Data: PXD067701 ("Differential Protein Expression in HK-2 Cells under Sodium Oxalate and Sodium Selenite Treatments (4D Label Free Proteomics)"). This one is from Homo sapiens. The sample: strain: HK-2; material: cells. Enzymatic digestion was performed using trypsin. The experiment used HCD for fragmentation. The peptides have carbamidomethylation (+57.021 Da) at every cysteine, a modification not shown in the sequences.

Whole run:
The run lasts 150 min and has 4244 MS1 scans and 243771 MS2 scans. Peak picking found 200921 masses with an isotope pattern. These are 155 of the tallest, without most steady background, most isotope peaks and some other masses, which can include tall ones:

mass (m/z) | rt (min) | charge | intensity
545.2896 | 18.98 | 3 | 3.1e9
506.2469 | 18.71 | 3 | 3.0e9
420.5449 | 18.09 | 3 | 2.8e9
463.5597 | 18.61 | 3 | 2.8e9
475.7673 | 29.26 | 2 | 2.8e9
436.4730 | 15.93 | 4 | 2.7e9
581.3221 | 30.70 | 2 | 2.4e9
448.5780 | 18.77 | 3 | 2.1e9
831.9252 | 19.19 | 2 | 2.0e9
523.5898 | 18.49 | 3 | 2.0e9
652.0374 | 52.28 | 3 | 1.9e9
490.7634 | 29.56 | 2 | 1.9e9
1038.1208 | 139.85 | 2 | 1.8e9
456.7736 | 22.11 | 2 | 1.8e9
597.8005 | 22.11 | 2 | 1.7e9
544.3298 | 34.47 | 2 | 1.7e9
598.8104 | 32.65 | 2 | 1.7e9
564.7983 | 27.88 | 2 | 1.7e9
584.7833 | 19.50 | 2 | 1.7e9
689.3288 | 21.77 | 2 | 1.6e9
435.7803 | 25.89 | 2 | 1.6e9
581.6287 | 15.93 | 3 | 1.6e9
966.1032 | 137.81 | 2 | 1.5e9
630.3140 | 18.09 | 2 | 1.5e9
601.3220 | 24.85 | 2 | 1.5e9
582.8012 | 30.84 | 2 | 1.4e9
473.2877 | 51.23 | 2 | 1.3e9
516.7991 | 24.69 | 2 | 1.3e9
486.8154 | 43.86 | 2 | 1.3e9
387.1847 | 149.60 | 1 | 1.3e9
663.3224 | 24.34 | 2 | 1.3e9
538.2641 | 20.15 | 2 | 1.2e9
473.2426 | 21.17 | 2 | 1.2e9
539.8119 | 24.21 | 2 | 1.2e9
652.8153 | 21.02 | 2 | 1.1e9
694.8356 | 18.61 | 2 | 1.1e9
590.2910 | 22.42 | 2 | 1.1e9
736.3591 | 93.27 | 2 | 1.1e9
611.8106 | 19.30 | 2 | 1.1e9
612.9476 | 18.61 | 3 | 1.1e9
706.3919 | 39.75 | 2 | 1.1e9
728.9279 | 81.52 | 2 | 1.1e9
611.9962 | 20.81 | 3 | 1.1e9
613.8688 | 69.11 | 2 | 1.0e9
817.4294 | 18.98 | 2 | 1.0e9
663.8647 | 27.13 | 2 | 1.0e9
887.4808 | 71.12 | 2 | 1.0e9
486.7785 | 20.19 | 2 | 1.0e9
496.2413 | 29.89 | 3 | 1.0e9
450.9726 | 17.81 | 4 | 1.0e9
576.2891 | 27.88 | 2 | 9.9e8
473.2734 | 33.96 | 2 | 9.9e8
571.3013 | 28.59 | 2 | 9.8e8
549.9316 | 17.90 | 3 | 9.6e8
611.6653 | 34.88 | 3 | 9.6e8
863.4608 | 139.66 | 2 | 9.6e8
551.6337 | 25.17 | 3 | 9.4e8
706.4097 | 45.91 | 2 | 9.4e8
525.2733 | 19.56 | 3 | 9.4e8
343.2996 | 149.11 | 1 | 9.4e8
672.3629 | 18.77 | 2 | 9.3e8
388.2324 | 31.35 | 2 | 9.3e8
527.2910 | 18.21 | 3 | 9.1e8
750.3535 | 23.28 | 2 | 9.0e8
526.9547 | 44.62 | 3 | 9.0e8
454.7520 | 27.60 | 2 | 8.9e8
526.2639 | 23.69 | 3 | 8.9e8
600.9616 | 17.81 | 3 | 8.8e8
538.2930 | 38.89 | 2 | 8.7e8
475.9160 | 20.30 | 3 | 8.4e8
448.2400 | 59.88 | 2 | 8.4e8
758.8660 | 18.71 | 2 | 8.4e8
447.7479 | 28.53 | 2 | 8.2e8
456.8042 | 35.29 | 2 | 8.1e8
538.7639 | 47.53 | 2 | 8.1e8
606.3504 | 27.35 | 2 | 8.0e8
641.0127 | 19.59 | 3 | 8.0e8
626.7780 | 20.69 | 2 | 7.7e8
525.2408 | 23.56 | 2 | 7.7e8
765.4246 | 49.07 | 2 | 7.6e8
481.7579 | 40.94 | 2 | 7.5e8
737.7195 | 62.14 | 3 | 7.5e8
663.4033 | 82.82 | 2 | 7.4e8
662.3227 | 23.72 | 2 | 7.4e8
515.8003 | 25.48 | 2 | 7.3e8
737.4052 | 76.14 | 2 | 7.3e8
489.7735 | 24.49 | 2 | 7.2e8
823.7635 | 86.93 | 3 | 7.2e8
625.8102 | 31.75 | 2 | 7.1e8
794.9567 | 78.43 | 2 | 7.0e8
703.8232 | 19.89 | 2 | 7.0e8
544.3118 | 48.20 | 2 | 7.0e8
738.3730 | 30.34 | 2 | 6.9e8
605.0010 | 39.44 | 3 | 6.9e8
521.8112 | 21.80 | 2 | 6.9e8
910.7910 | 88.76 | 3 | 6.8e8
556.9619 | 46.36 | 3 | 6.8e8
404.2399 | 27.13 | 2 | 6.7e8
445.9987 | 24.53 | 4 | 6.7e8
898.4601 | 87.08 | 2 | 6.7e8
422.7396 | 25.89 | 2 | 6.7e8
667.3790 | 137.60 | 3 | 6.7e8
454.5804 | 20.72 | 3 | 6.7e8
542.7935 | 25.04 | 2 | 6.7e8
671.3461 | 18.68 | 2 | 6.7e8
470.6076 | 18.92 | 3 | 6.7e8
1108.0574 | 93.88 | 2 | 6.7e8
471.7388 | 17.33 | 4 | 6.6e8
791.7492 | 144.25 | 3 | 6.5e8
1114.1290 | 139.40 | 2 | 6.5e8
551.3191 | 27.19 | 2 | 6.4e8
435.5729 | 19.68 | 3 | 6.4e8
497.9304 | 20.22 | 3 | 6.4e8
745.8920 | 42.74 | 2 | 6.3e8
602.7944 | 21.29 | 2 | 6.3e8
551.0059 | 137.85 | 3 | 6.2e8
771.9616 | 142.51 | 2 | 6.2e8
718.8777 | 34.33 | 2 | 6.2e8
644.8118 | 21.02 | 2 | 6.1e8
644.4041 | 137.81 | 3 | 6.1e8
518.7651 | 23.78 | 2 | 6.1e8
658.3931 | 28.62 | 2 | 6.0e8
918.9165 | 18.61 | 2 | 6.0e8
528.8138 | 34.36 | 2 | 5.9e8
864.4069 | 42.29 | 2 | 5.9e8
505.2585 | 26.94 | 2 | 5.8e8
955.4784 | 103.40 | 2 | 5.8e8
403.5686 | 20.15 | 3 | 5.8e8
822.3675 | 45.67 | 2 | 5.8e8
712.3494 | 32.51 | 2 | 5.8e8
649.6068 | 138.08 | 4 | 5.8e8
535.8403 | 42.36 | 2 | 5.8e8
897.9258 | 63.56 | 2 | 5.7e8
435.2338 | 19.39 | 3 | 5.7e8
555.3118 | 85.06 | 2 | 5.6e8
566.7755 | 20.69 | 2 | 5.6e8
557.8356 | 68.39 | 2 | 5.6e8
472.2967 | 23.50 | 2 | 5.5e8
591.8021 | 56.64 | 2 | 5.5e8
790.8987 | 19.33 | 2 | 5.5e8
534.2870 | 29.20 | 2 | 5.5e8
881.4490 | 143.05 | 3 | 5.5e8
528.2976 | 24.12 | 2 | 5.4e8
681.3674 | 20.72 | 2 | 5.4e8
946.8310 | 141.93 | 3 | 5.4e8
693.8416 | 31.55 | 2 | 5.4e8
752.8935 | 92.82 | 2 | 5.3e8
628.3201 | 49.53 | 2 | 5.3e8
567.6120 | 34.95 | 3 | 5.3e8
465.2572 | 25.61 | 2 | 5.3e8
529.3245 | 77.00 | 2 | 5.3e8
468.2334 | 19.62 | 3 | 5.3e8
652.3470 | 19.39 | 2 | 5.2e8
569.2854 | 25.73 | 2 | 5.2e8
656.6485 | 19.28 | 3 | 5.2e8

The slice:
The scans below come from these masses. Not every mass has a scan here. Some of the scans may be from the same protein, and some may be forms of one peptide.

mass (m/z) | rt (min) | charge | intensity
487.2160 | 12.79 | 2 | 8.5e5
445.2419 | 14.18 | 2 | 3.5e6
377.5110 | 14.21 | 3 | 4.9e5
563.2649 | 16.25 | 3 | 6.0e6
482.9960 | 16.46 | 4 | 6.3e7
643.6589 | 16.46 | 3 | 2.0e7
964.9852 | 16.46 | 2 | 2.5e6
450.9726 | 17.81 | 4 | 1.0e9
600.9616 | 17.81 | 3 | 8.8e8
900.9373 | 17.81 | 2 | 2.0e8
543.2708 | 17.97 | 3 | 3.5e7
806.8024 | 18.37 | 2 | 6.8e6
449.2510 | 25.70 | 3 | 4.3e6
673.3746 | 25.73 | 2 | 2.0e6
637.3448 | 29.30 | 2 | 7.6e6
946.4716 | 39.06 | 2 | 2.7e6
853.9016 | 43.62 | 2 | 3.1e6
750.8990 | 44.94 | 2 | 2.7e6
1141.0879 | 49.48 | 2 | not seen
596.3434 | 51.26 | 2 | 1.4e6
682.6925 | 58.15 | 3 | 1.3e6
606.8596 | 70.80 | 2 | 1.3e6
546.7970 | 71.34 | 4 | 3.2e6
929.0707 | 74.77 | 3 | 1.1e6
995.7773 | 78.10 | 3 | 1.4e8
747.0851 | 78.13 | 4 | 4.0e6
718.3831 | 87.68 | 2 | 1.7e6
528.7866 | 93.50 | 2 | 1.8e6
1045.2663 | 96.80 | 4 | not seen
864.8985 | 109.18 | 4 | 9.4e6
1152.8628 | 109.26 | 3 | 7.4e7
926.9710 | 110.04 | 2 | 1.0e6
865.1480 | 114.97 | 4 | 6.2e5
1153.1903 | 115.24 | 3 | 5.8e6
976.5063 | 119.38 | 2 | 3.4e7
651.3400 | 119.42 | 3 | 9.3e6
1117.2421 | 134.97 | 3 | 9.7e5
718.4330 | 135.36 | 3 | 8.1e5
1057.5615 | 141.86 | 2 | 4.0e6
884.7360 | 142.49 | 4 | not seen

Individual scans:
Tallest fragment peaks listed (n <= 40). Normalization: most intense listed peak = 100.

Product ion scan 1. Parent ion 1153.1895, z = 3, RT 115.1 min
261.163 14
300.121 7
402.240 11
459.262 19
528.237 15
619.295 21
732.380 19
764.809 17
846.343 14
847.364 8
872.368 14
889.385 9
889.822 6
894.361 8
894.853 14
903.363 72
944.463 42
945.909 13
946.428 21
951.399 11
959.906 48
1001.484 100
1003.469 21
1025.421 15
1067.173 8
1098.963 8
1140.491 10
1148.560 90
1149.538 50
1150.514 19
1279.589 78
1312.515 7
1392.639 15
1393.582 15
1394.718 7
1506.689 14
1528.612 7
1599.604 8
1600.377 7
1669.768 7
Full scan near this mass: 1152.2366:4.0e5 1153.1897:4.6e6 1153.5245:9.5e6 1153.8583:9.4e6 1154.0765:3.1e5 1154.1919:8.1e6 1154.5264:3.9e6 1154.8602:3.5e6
Rank 1: LFPNSLDQTDMHGDSEYN[Deamidated]IMFGPDICGPGTK [tentative]; or LFPN[Deamidated]SLDQTDMHGDSEYNIMFGPDICGPGTK [doubtful]; or LFPNSLDQ[Deamidated]TDMHGDSEYNIMFGPDICGPGTK [doubtful]
Positional isomers that this scan does not fully resolve.
Peak assignments, assuming the first: 1001.484 y10, 1148.560 y11, 1279.589 y12, 944.463 y9, 619.295 y6, 459.262 y5, 732.380 y7, 1393.582 y25 2+, 261.163 b2, 402.240 y4

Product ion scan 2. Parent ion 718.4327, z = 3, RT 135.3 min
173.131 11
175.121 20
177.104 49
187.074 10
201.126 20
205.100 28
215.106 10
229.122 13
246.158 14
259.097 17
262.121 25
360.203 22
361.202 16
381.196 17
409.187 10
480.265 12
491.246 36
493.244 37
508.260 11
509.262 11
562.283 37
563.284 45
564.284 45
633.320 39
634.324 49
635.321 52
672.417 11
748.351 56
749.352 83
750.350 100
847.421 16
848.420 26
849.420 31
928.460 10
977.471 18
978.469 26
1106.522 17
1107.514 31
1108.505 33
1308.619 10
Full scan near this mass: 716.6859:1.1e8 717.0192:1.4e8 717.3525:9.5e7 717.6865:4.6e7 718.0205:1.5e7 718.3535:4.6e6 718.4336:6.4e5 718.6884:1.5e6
Rank 1: IISLLSGKEEAIQVAIAELR [tentative]
Peak assignments: 175.121 y1, 672.417 y6

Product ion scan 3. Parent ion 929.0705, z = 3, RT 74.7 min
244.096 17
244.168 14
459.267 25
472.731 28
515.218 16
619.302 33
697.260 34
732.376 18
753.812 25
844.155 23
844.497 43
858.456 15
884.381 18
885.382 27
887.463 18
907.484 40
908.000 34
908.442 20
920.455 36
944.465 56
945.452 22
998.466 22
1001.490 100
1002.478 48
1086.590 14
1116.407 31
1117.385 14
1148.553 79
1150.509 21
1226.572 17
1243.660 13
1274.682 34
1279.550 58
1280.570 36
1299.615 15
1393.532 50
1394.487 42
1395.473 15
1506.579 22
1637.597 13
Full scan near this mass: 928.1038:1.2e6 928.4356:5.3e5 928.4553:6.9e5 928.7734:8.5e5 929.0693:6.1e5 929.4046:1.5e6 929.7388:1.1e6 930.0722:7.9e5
Rank 1: DQTDMHGDSEYNIMFGPDICGPGTK [fairly confident]
Peak assignments: 1001.490 y10, 1148.553 y11, 944.465 y9, 1393.532 b12, 697.260 b12 2+, 619.302 y6, 1116.407 b10, 472.731 y9 2+, 459.267 y5, 753.812 b13 2+, 1506.579 b13, 732.376 y7, 244.096 b2

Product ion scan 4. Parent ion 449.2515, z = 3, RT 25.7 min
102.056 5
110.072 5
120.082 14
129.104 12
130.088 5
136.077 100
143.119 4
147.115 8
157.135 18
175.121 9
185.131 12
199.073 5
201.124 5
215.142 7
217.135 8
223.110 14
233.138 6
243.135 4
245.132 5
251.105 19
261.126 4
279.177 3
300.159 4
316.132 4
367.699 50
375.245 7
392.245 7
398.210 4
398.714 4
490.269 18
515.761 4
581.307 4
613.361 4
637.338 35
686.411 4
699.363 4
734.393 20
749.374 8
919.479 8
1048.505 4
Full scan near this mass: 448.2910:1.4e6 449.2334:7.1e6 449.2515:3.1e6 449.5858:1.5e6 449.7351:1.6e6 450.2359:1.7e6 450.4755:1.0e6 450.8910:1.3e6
Rank 1: LALEGLTEDKEK [fairly confident]
Peak assignments: 157.135 a2, 129.104 y1-H2O, 185.131 b2, 147.115 y1, 919.479 y8, 749.374 y6, 102.056 imm. E, 130.088 y1-NH3, 1048.505 y9, 515.761 y9-H2O 2+, 581.307 y10 2+

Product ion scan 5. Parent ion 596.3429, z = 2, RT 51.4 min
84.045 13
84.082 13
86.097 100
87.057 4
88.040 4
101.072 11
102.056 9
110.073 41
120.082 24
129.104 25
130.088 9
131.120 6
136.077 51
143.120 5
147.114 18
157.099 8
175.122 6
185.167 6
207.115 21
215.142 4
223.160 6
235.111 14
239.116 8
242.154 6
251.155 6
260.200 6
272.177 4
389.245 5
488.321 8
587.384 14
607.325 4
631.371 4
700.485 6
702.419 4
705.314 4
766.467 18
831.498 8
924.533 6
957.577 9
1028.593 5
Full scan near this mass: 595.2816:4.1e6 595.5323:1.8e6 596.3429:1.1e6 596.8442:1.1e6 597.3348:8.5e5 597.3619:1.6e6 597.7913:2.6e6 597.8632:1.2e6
Rank 1: YAEQLVVELK [confident]
Peak assignments: 86.097 imm. L/I, 136.077 imm. Y, 129.104 y1-H2O, 207.115 a2, 147.114 y1, 235.111 b2, 587.384 y5, 84.045 imm. E-H2O, 84.082 imm. K-NH3, 101.072 imm. Q, 957.577 y8, 102.056 imm. E, 130.088 y1-NH3, 260.200 y2, 242.154 int. QL, 389.245 y3

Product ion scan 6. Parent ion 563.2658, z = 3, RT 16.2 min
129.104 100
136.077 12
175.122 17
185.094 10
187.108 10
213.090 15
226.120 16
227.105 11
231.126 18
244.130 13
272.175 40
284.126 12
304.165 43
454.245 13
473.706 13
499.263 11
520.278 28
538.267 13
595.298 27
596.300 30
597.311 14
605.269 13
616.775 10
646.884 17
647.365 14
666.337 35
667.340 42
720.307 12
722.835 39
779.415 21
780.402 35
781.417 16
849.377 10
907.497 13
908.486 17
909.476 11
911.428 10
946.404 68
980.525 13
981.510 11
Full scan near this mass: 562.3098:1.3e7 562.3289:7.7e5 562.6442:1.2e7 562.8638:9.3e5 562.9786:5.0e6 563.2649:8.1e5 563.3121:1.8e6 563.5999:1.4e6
Rank 1: KDPDASKPEDWDER [confident]
Peak assignments: 946.404 y7, 304.165 y2, 722.835 y12 2+, 175.122 y1, 226.120 b2-H2O, 605.269 y4, 473.706 y7 2+, 244.130 b2, 284.126 int. PDA, 720.307 y5, 227.105 b2-NH3, 616.775 y10 2+

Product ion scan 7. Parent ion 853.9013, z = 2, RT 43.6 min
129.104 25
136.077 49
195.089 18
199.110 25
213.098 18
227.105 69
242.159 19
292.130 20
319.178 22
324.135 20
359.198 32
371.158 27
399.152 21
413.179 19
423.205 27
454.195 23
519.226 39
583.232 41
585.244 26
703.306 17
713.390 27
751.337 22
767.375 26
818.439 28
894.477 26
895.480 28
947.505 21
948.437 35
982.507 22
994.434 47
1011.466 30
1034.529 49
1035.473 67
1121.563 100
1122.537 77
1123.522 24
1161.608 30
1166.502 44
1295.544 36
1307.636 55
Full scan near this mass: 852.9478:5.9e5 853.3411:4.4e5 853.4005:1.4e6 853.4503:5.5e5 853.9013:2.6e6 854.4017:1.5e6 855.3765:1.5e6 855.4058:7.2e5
Rank 1: GDPEWSSETDALVGSR isolated at M+1 [fairly confident]
Peak assignments: 1121.563 y11, 1307.636 y12, 1034.529 y10, 767.375 y14 2+, 585.244 b5, 319.178 y3

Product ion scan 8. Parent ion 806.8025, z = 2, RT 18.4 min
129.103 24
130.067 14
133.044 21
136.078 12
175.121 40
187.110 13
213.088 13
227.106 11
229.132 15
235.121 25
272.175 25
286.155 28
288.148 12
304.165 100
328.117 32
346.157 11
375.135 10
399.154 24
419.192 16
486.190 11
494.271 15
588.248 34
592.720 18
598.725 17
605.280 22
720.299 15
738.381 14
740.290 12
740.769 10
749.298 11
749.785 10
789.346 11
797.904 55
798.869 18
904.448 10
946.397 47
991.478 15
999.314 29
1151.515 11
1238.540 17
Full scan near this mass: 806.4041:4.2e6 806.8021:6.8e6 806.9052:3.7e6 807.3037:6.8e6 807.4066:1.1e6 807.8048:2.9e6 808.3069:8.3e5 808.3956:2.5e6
Compared with scan 6, this peptide measures about 75.19 Da lighter. Shared peaks include that scan's y1, y2, y4 and y5.
Rank 1: DPDASKPEDWDER plus an iron(III) ion in place of three protons (+52.911 Da), site not determined [fairly confident]
Peak assignments: 304.165 y2, 175.121 y1, 588.248 y4-NH3, 328.117 b3, 999.314 y7, 286.155 y2-H2O, 399.154 b4, 605.280 y4, 598.725 y9-H2O 2+, 419.192 y3, 720.299 y5, 213.088 b2, 486.190 b5, 740.769 y12-NH3 2+

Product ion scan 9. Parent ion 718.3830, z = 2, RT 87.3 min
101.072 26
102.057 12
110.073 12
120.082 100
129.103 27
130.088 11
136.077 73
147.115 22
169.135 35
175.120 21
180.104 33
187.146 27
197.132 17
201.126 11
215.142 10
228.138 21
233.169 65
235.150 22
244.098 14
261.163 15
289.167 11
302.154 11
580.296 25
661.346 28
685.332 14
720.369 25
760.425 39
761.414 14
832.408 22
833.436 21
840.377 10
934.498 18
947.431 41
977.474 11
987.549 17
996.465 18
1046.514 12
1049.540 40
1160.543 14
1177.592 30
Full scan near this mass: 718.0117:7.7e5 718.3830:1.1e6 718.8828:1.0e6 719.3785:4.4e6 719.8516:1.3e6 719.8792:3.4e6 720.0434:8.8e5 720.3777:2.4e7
Rank 1: ATFENIVCVLNR [leaning]
Peak assignments: 120.082 imm. F, 760.425 y6, 661.346 y5, 175.120 y1, 987.549 y8, 102.057 imm. E, 302.154 b3-H2O, 289.167 y2

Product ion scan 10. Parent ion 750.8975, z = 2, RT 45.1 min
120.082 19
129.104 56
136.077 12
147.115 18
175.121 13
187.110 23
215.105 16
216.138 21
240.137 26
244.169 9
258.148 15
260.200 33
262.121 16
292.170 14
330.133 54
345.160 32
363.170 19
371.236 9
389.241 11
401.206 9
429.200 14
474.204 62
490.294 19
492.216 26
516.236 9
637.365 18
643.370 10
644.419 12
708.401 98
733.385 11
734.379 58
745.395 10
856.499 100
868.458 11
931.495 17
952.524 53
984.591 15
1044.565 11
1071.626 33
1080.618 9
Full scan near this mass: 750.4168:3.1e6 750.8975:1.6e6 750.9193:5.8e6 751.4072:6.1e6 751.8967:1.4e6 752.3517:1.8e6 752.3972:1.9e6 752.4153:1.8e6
Rank 1: AAENALSVAEEQIR [leaning]
Peak assignments: 931.495 y8, 175.121 y1, 1044.565 y9, 745.395 y6

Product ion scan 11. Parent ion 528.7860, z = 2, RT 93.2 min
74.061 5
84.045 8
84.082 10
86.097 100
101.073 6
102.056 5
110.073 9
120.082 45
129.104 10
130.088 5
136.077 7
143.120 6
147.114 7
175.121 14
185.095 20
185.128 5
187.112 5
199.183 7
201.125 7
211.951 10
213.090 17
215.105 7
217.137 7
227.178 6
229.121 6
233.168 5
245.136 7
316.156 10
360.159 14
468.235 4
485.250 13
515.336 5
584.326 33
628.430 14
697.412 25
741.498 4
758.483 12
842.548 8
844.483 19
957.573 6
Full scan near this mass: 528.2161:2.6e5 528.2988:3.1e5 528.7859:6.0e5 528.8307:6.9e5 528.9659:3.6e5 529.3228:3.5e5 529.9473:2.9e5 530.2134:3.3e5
Rank 1: DPFLVFYR [confident]
Peak assignments: 86.097 imm. L/I, 120.082 imm. F, 584.326 y4, 697.412 y5, 185.095 a2, 844.483 y6, 213.090 b2, 175.121 y1, 360.159 b3, 136.077 imm. Y, 468.235 y3-NH3

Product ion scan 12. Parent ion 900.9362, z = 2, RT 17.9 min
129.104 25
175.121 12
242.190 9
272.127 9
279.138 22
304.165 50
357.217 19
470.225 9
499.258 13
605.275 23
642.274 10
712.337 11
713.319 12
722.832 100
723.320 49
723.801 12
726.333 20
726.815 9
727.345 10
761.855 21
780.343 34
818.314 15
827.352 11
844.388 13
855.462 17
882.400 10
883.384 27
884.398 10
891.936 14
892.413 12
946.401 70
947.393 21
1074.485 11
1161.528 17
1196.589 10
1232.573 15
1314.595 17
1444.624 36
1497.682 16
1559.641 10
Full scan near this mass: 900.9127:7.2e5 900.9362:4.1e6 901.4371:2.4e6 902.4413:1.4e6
Relative to scan 6, the neutral mass is about 113.08 Da heavier. Shared peaks include that scan's y1, y2, y4, y7 and y12 2+. Shifted by that mass: that scan's b2 to 357.217 (b3 here).
Rank 1: IKDPDASKPEDWDER [confident]
Peak assignments: 722.832 y12 2+, 946.401 y7, 304.165 y2, 1444.624 y12, 780.343 y13 2+, 605.275 y4, 357.217 b3, 855.462 b8, 1161.528 y9, 1497.682 b13, 1232.573 y10, 891.936 precursor-H2O 2+, 499.258 int. PDASK, 844.388 y14 2+, 175.121 y1, 892.413 precursor-NH3 2+, 1074.485 y8, 1559.641 y13, 1196.589 b11, 242.190 b2

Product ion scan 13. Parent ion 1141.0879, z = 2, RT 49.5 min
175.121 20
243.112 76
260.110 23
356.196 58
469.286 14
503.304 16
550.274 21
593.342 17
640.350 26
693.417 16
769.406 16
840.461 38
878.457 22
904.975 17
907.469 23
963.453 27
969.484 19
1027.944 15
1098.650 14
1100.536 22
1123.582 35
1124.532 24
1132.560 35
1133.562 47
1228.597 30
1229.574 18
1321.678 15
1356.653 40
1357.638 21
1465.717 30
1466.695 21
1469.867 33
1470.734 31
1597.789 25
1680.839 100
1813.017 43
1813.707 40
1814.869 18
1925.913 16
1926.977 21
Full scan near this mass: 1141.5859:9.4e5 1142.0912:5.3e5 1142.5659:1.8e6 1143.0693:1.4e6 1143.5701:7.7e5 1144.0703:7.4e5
Rank 1: NQILSQQLQQMEAEHNTLR [confident]
Peak assignments: 243.112 b2, 356.196 b3, 1356.653 y11, 1132.560 precursor-NH3 2+, 1228.597 y10, 640.350 y5, 1597.789 y13, 1100.536 y9, 175.121 y1, 969.484 y8, 769.406 y6, 503.304 y4, 469.286 b4

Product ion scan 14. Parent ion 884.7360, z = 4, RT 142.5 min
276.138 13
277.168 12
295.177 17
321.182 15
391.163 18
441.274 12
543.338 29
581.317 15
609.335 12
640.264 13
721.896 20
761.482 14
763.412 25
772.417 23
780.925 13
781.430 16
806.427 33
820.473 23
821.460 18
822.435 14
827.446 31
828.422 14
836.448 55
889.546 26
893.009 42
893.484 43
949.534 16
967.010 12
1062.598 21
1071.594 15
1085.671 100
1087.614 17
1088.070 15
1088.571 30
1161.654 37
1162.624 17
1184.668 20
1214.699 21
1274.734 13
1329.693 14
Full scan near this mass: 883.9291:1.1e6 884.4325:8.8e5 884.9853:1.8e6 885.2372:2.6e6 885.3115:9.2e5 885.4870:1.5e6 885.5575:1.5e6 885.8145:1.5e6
Rank 1: AISLEHAVHIIEETQLFQDFEPVQTLLLSSK [fairly confident]
Peak assignments: 1085.671 y10, 836.448 b15 2+, 827.446 b15-H2O 2+, 1088.571 b19 2+ M+1, 543.338 y10 2+, 889.546 y8, 763.412 b14-H2O 2+, 772.417 b14 2+, 1214.699 y11, 721.896 b13 2+, 821.460 b8, 391.163 int. FQD, 1088.070 b19 2+, 321.182 y3, 1071.594 b10, 761.482 y7, 276.138 int. FQ

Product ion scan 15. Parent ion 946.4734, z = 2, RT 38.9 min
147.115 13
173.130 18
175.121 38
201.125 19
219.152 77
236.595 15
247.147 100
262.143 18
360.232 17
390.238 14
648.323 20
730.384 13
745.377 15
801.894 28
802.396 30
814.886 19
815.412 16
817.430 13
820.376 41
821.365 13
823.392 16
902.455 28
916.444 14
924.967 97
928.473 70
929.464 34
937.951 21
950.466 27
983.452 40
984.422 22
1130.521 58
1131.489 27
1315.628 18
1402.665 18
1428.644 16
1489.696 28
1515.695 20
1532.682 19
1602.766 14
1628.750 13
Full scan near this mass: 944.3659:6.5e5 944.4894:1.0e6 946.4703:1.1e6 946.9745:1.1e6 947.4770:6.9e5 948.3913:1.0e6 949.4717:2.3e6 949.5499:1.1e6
Rank 1: no reliable match

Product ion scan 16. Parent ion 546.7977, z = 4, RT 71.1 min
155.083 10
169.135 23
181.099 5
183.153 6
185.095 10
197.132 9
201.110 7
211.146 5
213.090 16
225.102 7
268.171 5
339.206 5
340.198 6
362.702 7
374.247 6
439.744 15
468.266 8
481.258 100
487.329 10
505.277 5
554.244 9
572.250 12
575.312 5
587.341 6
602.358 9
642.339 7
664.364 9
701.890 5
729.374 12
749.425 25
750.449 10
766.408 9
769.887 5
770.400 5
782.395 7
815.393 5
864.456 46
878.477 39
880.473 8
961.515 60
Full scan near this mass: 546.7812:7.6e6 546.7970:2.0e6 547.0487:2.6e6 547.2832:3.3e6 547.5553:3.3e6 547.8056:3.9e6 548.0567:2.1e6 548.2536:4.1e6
Rank 1: SHPYSPLPGLASVPGHMALPR [fairly confident]
Peak assignments: 878.477 y8, 749.425 y15-H2O 2+, 439.744 y8 2+, 572.250 b5, 554.244 b5-H2O, 468.266 y14 3+, 225.102 b2, 782.395 b7, 362.702 y6 2+, 587.341 y5, 701.890 y14 2+, 268.171 int. LPG, 339.206 int. PGLA

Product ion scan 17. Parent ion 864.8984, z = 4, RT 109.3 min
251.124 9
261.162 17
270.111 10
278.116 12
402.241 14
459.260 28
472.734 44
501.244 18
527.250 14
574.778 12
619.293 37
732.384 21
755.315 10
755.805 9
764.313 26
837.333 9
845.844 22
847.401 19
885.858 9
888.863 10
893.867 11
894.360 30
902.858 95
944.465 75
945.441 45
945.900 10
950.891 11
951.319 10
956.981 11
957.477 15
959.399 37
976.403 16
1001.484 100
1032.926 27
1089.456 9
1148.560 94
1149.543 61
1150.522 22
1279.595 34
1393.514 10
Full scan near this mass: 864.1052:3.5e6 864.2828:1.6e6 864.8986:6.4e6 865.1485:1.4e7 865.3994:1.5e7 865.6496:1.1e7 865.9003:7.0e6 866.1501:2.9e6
Compared with scan 3, the neutral mass is about 671.37 Da heavier. The peaks in common include scan 3's y5, y6, y7, y9, y9 2+, y10 and y11. Moved by the same mass, divided by the ion's charge: scan 3's b12 2+ to 1032.926 (b18 2+ here).
Rank 1: LFPNSLDQTDMHGDSEYNIMFGPDICGPGTK [fairly confident]
Peak assignments: 1001.484 y10, 1148.560 y11, 944.465 y9, 472.734 y9 2+, 619.293 y6, 1279.595 y12, 459.260 y5, 1032.926 b18 2+, 732.384 y7, 847.401 y8, 501.244 y10 2+, 261.162 b2, 527.250 int. PNSLD, 402.241 y4, 278.116 int. YN, 574.778 y11 2+, 270.111 int. GPD, 885.858 b16-NH3 2+

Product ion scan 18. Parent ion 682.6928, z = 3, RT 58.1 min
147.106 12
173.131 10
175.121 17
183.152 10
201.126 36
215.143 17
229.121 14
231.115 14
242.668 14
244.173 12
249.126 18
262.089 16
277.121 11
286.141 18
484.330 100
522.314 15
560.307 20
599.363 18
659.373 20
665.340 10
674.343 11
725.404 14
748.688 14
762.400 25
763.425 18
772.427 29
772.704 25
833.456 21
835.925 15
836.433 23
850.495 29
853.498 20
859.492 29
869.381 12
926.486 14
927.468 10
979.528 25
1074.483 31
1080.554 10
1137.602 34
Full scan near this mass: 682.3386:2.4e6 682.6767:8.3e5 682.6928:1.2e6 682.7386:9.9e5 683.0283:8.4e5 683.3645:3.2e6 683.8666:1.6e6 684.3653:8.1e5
Rank 1: TGEADREVSEISIVDIANK [tentative]
Peak assignments: 1074.483 b10, 859.492 y8, 836.433 y15-NH3 2+ M+1, 659.373 y6, 560.307 y5, 835.925 y15-NH3 2+

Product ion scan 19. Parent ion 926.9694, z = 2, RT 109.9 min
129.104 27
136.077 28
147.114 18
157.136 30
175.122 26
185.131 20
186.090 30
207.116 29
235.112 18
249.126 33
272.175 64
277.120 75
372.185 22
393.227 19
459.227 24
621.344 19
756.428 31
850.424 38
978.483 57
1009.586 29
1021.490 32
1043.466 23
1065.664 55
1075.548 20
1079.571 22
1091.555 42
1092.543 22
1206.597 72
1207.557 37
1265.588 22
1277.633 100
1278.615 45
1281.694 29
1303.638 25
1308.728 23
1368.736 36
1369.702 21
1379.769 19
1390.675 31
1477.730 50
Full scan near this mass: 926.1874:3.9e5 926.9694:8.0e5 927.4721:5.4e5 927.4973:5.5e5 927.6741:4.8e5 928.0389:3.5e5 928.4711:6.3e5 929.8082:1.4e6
Rank 1: FEVSLADLQNDEVAFR [confident]
Peak assignments: 1277.633 y11, 277.120 b2, 1206.597 y10, 978.483 y8, 1477.730 y13, 1091.555 y9, 850.424 y7, 249.126 a2, 1390.675 y12, 175.122 y1, 621.344 y5, 393.227 y3

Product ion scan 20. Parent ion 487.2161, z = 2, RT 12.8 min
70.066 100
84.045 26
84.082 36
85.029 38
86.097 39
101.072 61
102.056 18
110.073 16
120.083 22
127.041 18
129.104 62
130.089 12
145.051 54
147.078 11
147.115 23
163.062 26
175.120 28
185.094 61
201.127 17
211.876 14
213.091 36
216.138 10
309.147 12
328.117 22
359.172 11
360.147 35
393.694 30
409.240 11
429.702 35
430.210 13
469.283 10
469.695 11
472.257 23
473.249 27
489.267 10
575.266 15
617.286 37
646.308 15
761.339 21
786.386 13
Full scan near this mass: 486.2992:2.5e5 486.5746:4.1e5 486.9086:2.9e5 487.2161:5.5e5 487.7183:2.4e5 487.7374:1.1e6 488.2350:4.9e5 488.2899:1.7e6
Relative to scan 8, the neutral mass is about 639.17 Da lighter. Recurring here: scan 8's b2 and b3. Moved by the same mass: scan 8's y7 to 360.147 (y3 here).
Rank 1: DPDASKPED [confident]
Peak assignments: 70.066 imm. P, 185.094 a2, 213.091 b2, 84.082 imm. K-NH3, 429.702 y8 2+, 360.147 y3, 84.045 imm. E-H2O, 328.117 b3, 761.339 y7, 102.056 imm. E, 646.308 y6, 575.266 y5

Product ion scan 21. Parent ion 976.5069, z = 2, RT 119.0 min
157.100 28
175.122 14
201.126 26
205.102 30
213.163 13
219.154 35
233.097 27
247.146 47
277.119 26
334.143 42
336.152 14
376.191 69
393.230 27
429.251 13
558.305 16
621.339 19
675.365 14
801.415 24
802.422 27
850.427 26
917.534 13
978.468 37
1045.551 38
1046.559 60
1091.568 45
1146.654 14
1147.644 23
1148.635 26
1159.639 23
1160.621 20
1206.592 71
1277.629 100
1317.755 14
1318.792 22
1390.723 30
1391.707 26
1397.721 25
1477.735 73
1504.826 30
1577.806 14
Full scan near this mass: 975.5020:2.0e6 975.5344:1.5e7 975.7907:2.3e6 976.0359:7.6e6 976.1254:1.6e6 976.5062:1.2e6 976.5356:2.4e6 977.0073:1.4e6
Relative to scan 19, the neutral mass is about 99.08 Da heavier. The peaks in common include that scan's y3, y5, y7, y8, y9, y10, y11 and y13. Moved by the same mass: scan 19's b2 to 376.191 (b3 here).
Rank 1: VFEVSLADLQNDEVAFR [confident]
Peak assignments: 1277.629 y11, 1477.735 y13, 1206.592 y10, 376.191 b3, 247.146 b2, 1091.568 y9, 978.468 y8, 219.154 a2, 1390.723 y12, 393.230 y3, 850.427 y7, 201.126 int. SL, 621.339 y5, 175.122 y1, 675.365 b6

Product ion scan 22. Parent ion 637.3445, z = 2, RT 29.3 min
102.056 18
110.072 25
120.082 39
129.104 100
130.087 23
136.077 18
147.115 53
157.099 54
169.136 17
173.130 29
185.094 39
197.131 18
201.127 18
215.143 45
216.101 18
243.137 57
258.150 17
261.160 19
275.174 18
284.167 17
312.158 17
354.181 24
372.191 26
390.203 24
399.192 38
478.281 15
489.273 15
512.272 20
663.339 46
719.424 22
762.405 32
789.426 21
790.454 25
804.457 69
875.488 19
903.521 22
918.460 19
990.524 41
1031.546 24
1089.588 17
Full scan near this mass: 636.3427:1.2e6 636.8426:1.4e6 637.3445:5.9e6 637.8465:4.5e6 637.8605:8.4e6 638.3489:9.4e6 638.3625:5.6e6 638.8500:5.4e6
Rank 1: SPVDLVTATDQK [confident]
Peak assignments: 129.104 y1-H2O, 157.099 a2, 147.115 y1, 663.339 y6, 990.524 y9, 185.094 b2, 399.192 b4, 762.405 y7, 372.191 y3-H2O, 390.203 y3, 130.087 y1-NH3, 512.272 b5, 875.488 y8, 275.174 y2, 284.167 b3, 1089.588 y10, 312.158 int. PVD, 258.150 y2-NH3

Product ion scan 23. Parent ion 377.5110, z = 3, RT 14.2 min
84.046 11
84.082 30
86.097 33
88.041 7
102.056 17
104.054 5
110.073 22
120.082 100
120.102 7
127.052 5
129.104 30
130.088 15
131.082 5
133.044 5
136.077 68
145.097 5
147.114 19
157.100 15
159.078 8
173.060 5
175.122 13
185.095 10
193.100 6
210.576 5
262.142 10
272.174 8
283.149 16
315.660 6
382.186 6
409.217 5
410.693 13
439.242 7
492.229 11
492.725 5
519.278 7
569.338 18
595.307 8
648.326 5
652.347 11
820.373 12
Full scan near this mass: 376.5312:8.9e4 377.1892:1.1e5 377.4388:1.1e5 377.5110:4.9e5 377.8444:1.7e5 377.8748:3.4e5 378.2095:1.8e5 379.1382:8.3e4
Rank 1: FYGDEEKDK [confident]
Peak assignments: 120.082 imm. F, 136.077 imm. Y, 129.104 y1-H2O, 84.082 imm. K-NH3, 147.114 y1, 102.056 imm. E, 283.149 a2, 130.088 y1-NH3, 410.693 y7 2+, 820.373 y7, 84.046 imm. E-H2O, 492.229 y8 2+, 262.142 y2, 88.041 imm. D, 519.278 y4, 315.660 y5-H2O 2+, 382.186 y6 2+, 648.326 y5

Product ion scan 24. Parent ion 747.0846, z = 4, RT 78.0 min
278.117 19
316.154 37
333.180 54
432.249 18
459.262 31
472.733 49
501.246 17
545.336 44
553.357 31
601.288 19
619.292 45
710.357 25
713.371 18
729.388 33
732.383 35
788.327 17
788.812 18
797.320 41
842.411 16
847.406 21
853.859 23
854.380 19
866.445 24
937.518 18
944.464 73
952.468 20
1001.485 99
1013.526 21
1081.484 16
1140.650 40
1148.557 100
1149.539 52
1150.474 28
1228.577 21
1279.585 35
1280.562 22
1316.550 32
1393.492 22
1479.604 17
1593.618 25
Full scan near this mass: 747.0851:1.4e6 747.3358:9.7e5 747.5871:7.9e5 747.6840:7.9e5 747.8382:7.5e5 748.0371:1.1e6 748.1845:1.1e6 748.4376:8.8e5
Relative to scan 3, the neutral mass is about 200.12 Da heavier. The peaks in common include scan 3's y5, y6, y7, y9, y9 2+, y10 and y11. Moved by the same mass, divided by the ion's charge: that scan's b12 to 1593.618 (b14 here), b12 2+ to 797.320 (b14 2+ here), b13 2+ to 853.859 (b15 2+ here).
Rank 1: SLDQTDMHGDSEYNIMFGPDICGPGTK [fairly confident]
Peak assignments: 1148.557 y11, 1001.485 y10, 944.464 y9, 472.733 y9 2+, 619.292 y6, 797.320 b14 2+, 316.154 b3, 1279.585 y12, 732.383 y7, 459.262 y5, 1593.618 b14, 853.859 b15 2+, 847.406 y8, 278.117 int. YN, 601.288 y6-H2O, 788.812 b14-NH3 2+, 501.246 y10 2+, 1479.604 b13, 788.327 b14-H2O 2+

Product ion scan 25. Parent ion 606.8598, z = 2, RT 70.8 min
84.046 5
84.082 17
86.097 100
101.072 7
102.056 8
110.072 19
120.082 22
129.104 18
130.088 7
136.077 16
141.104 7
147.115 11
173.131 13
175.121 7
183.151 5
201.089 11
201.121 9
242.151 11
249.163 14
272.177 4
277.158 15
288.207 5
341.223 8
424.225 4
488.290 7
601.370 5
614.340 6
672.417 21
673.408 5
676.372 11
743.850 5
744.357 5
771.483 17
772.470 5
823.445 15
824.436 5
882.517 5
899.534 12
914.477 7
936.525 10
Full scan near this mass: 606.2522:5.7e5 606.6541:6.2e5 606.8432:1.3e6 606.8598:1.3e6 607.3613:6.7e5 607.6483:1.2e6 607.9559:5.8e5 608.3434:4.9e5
Rank 1: EAIQVAIAELR [confident]
Peak assignments: 86.097 imm. L/I, 672.417 y6, 771.483 y7, 899.534 y8, 201.089 b2, 242.151 int. IQ, 102.056 a1, 341.223 int. IQV, 175.121 y1, 488.290 y4, 101.072 imm. Q, 84.046 imm. E-H2O, 882.517 y8-NH3, 601.370 y5, 288.207 y2, 424.225 b4-H2O

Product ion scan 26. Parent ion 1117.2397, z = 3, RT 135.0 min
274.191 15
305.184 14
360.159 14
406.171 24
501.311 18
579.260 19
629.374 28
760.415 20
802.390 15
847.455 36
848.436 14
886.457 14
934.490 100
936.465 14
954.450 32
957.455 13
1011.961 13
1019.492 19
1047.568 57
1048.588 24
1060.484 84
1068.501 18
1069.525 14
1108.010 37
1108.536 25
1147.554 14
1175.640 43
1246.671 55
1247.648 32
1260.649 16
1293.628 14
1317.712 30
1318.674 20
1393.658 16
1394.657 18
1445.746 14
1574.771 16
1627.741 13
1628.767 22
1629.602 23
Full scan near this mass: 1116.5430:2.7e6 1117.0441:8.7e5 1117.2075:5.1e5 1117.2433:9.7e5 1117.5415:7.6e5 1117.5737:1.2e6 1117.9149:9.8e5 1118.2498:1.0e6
Rank 1: EEFISTLQAQLSQTQAEQAAQLSSMQQVVR [confident]
Peak assignments: 934.490 y8, 1047.568 y9, 1246.671 y11, 1175.640 y10, 847.455 y7, 1317.712 y12, 629.374 y5, 760.415 y6, 1019.492 b9, 501.311 y4, 1574.771 y14, 1260.649 b11, 802.390 b7-H2O, 274.191 y2, 1445.746 y13, 1147.554 b10

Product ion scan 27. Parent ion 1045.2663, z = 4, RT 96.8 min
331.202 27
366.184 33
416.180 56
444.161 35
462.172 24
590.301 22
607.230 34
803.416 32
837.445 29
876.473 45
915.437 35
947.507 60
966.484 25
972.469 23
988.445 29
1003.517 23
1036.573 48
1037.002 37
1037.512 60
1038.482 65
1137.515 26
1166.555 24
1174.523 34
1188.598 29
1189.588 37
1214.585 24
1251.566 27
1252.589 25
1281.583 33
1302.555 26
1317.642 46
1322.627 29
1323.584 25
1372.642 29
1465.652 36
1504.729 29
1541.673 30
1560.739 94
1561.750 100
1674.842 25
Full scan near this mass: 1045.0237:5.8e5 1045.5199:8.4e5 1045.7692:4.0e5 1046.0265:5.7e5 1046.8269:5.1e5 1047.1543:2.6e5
Rank 1: EHVIDAFRPDVTSSSFQRPVNDMNIASGCPLFCPVSK [tentative]
Peak assignments: 1038.482 y28 3+, 947.507 y8, 1037.512 b18 2+ M+1, 1037.002 b18 2+, 366.184 b3, 1322.627 y12, 1251.566 y11, 590.301 y5

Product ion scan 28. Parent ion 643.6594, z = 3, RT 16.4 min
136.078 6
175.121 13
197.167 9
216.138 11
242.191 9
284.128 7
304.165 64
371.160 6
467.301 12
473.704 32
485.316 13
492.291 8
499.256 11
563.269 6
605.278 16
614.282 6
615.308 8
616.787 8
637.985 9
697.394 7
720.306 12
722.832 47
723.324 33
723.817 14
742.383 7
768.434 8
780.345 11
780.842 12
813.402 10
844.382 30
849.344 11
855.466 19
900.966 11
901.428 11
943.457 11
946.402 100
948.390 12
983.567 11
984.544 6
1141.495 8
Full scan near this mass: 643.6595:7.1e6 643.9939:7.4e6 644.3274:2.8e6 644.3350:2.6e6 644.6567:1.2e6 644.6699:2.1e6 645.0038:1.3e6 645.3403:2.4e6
Compared with scan 12, the neutral mass is about 128.10 Da heavier. Shared peaks include scan 12's y1, y2, y4, y7, y12 2+, y13 2+ and y14 2+. Shifted by that mass: that scan's b3 to 485.316 (b4 here), b8 to 983.567 (b9 here).
Rank 1: KIKDPDASKPEDWDER [confident]
Peak assignments: 946.402 y7, 304.165 y2, 722.832 y12 2+, 473.704 y7 2+, 844.382 y14 2+, 855.466 b8, 605.278 y4, 175.121 y1, 485.316 b4, 720.306 y5, 467.301 b4-H2O, 780.842 y13 2+ M+1, 983.567 b9, 499.256 int. PDASK, 780.345 y13 2+, 216.138 int. SK, 849.344 y6, 813.402 b14 2+, 637.985 precursor-NH3 3+, 242.191 b2, 492.291 b9 2+, 616.787 y10 2+, 768.434 b7, 284.128 int. PDA, 697.394 b6, 371.160 int. PDAS

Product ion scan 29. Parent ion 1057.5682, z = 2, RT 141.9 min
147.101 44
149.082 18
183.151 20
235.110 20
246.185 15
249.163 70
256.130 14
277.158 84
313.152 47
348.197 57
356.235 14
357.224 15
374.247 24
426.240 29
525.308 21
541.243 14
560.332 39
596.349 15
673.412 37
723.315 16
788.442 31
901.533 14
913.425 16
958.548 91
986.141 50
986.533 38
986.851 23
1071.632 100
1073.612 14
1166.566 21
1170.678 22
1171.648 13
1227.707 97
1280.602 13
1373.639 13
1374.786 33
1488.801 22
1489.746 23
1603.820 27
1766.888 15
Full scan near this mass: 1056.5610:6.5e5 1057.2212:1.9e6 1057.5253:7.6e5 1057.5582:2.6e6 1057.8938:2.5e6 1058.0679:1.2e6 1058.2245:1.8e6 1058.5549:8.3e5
Rank 1: IYAYDNFGVLGLDLWQVK [confident]
Peak assignments: 1071.632 y9, 1227.707 y11, 958.548 y8, 277.158 b2, 249.163 a2, 348.197 b3, 560.332 y4, 673.412 y5, 1374.786 y12, 788.442 y6, 1603.820 y14, 374.247 y3, 1488.801 y13, 1170.678 y10, 235.110 int. YA, 723.315 b6-NH3, 246.185 y2, 1766.888 y15, 357.224 y3-NH3, 356.235 y3-H2O, 901.533 y7

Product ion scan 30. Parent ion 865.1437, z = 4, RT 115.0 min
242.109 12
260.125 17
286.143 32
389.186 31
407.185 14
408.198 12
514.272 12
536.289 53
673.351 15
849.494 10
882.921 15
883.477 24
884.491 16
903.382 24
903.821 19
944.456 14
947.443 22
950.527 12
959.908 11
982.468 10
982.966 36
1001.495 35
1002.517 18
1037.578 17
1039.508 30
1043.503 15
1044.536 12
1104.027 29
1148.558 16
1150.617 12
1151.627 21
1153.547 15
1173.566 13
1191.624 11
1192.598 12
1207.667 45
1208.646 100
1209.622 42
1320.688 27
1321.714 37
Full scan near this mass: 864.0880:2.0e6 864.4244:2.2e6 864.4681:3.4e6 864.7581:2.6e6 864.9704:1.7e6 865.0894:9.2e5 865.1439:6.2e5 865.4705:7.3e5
Rank 1: LFPN[Deamidated]SLDQTDMHGDSEYNIMFGPDICGPGTK [doubtful]; or LFPNSLDQTDMHGDSEYN[Deamidated]IMFGPDICGPGTK [doubtful]
Positional isomers that this scan does not fully resolve.
Peak assignments, assuming the first: 1148.558 y11, 673.351 b6, 944.456 y9

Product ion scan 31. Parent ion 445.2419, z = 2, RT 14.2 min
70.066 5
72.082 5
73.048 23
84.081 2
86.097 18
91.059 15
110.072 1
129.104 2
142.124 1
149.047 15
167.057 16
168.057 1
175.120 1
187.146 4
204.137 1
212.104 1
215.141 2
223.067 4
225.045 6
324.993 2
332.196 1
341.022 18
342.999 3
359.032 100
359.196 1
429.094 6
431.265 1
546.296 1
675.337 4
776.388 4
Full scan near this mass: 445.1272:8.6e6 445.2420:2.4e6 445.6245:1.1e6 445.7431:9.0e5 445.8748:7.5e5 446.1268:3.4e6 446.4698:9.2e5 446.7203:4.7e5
Rank 1: ITEDVQGK [fairly confident]
Peak assignments: 86.097 imm. L/I, 72.082 imm. V, 675.337 y6, 776.388 y7, 187.146 a2, 84.081 imm. K-NH3, 215.141 b2, 129.104 y1-H2O, 546.296 y5, 431.265 y4, 204.137 y2, 332.196 y3

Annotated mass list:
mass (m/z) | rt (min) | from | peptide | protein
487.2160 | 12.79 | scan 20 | DPDASKPED | CALR
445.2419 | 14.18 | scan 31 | ITEDVQGK | RPS3A
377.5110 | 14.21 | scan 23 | FYGDEEKDK | CALR
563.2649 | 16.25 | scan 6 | KDPDASKPEDWDER | CALR
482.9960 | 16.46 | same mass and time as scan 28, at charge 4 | KIKDPDASKPEDWDER | CALR
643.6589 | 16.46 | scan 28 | KIKDPDASKPEDWDER | CALR
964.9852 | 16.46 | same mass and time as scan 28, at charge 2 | KIKDPDASKPEDWDER | CALR
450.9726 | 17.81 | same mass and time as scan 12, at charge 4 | IKDPDASKPEDWDER | CALR
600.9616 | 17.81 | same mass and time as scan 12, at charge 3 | IKDPDASKPEDWDER | CALR
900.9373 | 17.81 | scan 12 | IKDPDASKPEDWDER | CALR
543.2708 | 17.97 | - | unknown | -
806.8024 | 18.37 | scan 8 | DPDASKPEDWDER + an iron(III) ion in place of three protons (+52.911 Da) (site open) | CALR
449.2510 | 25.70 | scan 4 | LALEGLTEDKEK | GOLGB1
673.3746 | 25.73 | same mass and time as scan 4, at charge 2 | LALEGLTEDKEK | GOLGB1
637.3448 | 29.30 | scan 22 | SPVDLVTATDQK | IMPA1
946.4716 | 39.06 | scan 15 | unknown | -
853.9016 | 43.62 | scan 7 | GDPEWSSETDALVGSR isolated at M+1 | -
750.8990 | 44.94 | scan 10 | AAENALSVAEEQIR (uncertain) | GOLGB1, if the peptide is right
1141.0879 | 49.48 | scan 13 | NQILSQQLQQMEAEHNTLR | GOLGB1
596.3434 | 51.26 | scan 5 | YAEQLVVELK | GOLGB1
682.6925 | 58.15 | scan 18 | TGEADREVSEISIVDIANK (uncertain) | GOLGB1, if the peptide is right
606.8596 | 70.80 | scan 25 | EAIQVAIAELR | GOLGB1
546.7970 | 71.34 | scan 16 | SHPYSPLPGLASVPGHMALPR | FOSL2
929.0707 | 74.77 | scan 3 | DQTDMHGDSEYNIMFGPDICGPGTK | CALR
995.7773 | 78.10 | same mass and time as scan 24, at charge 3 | SLDQTDMHGDSEYNIMFGPDICGPGTK | CALR
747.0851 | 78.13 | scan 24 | SLDQTDMHGDSEYNIMFGPDICGPGTK | CALR
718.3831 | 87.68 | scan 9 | ATFENIVCVLNR (uncertain) | TRAF2, if the peptide is right
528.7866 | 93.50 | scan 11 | DPFLVFYR | CPNE8 (or a close relative)
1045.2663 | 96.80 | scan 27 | EHVIDAFRPDVTSSSFQRPVNDMNIASGCPLFCPVSK (uncertain) | TRAF2, if the peptide is right
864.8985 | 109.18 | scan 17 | LFPNSLDQTDMHGDSEYNIMFGPDICGPGTK | CALR
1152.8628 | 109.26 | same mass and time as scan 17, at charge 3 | LFPNSLDQTDMHGDSEYNIMFGPDICGPGTK | CALR
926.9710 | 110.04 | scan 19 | FEVSLADLQNDEVAFR | RPS3A
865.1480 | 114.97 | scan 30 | LFPN[Deamidated]SLDQTDMHGDSEYNIMFGPDICGPGTK (only a guess) | CALR, if the peptide is right
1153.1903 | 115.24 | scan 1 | LFPNSLDQTDMHGDSEYN[Deamidated]IMFGPDICGPGTK (site uncertain) | CALR
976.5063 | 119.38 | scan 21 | VFEVSLADLQNDEVAFR | RPS3A
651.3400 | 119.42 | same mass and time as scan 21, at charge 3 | VFEVSLADLQNDEVAFR | RPS3A
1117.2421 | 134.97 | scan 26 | EEFISTLQAQLSQTQAEQAAQLSSMQQVVR | a variant or close relative of GOLGB1
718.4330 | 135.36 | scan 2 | IISLLSGKEEAIQVAIAELR (uncertain) | GOLGB1, if the peptide is right
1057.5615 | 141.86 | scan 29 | IYAYDNFGVLGLDLWQVK | CALR
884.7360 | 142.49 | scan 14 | AISLEHAVHIIEETQLFQDFEPVQTLLLSSK | SEMA4D

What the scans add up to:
- Scans 1, 3, 6, 8, 12, 17, 20, 23, 24, 28 and 29: 10 peptides of Calreticulin (CALR, P27797). These scans cover residues 56-64, 112-142, 207-222 and 305-322 of its 417 residues. Scan 30 may belong here too.
- Scans 4, 5, 13, 25 and 26: 5 peptides of Golgin subfamily B member 1 (GOLGB1, Q14789) or of its close relatives. Scans 2, 10 and 18 may belong here too.
- Scans 19, 21 and 31: 3 peptides of Small ribosomal subunit protein eS1 (RPS3A, P61247). These scans cover residues 66-82 and 87-94 of its 264 residues.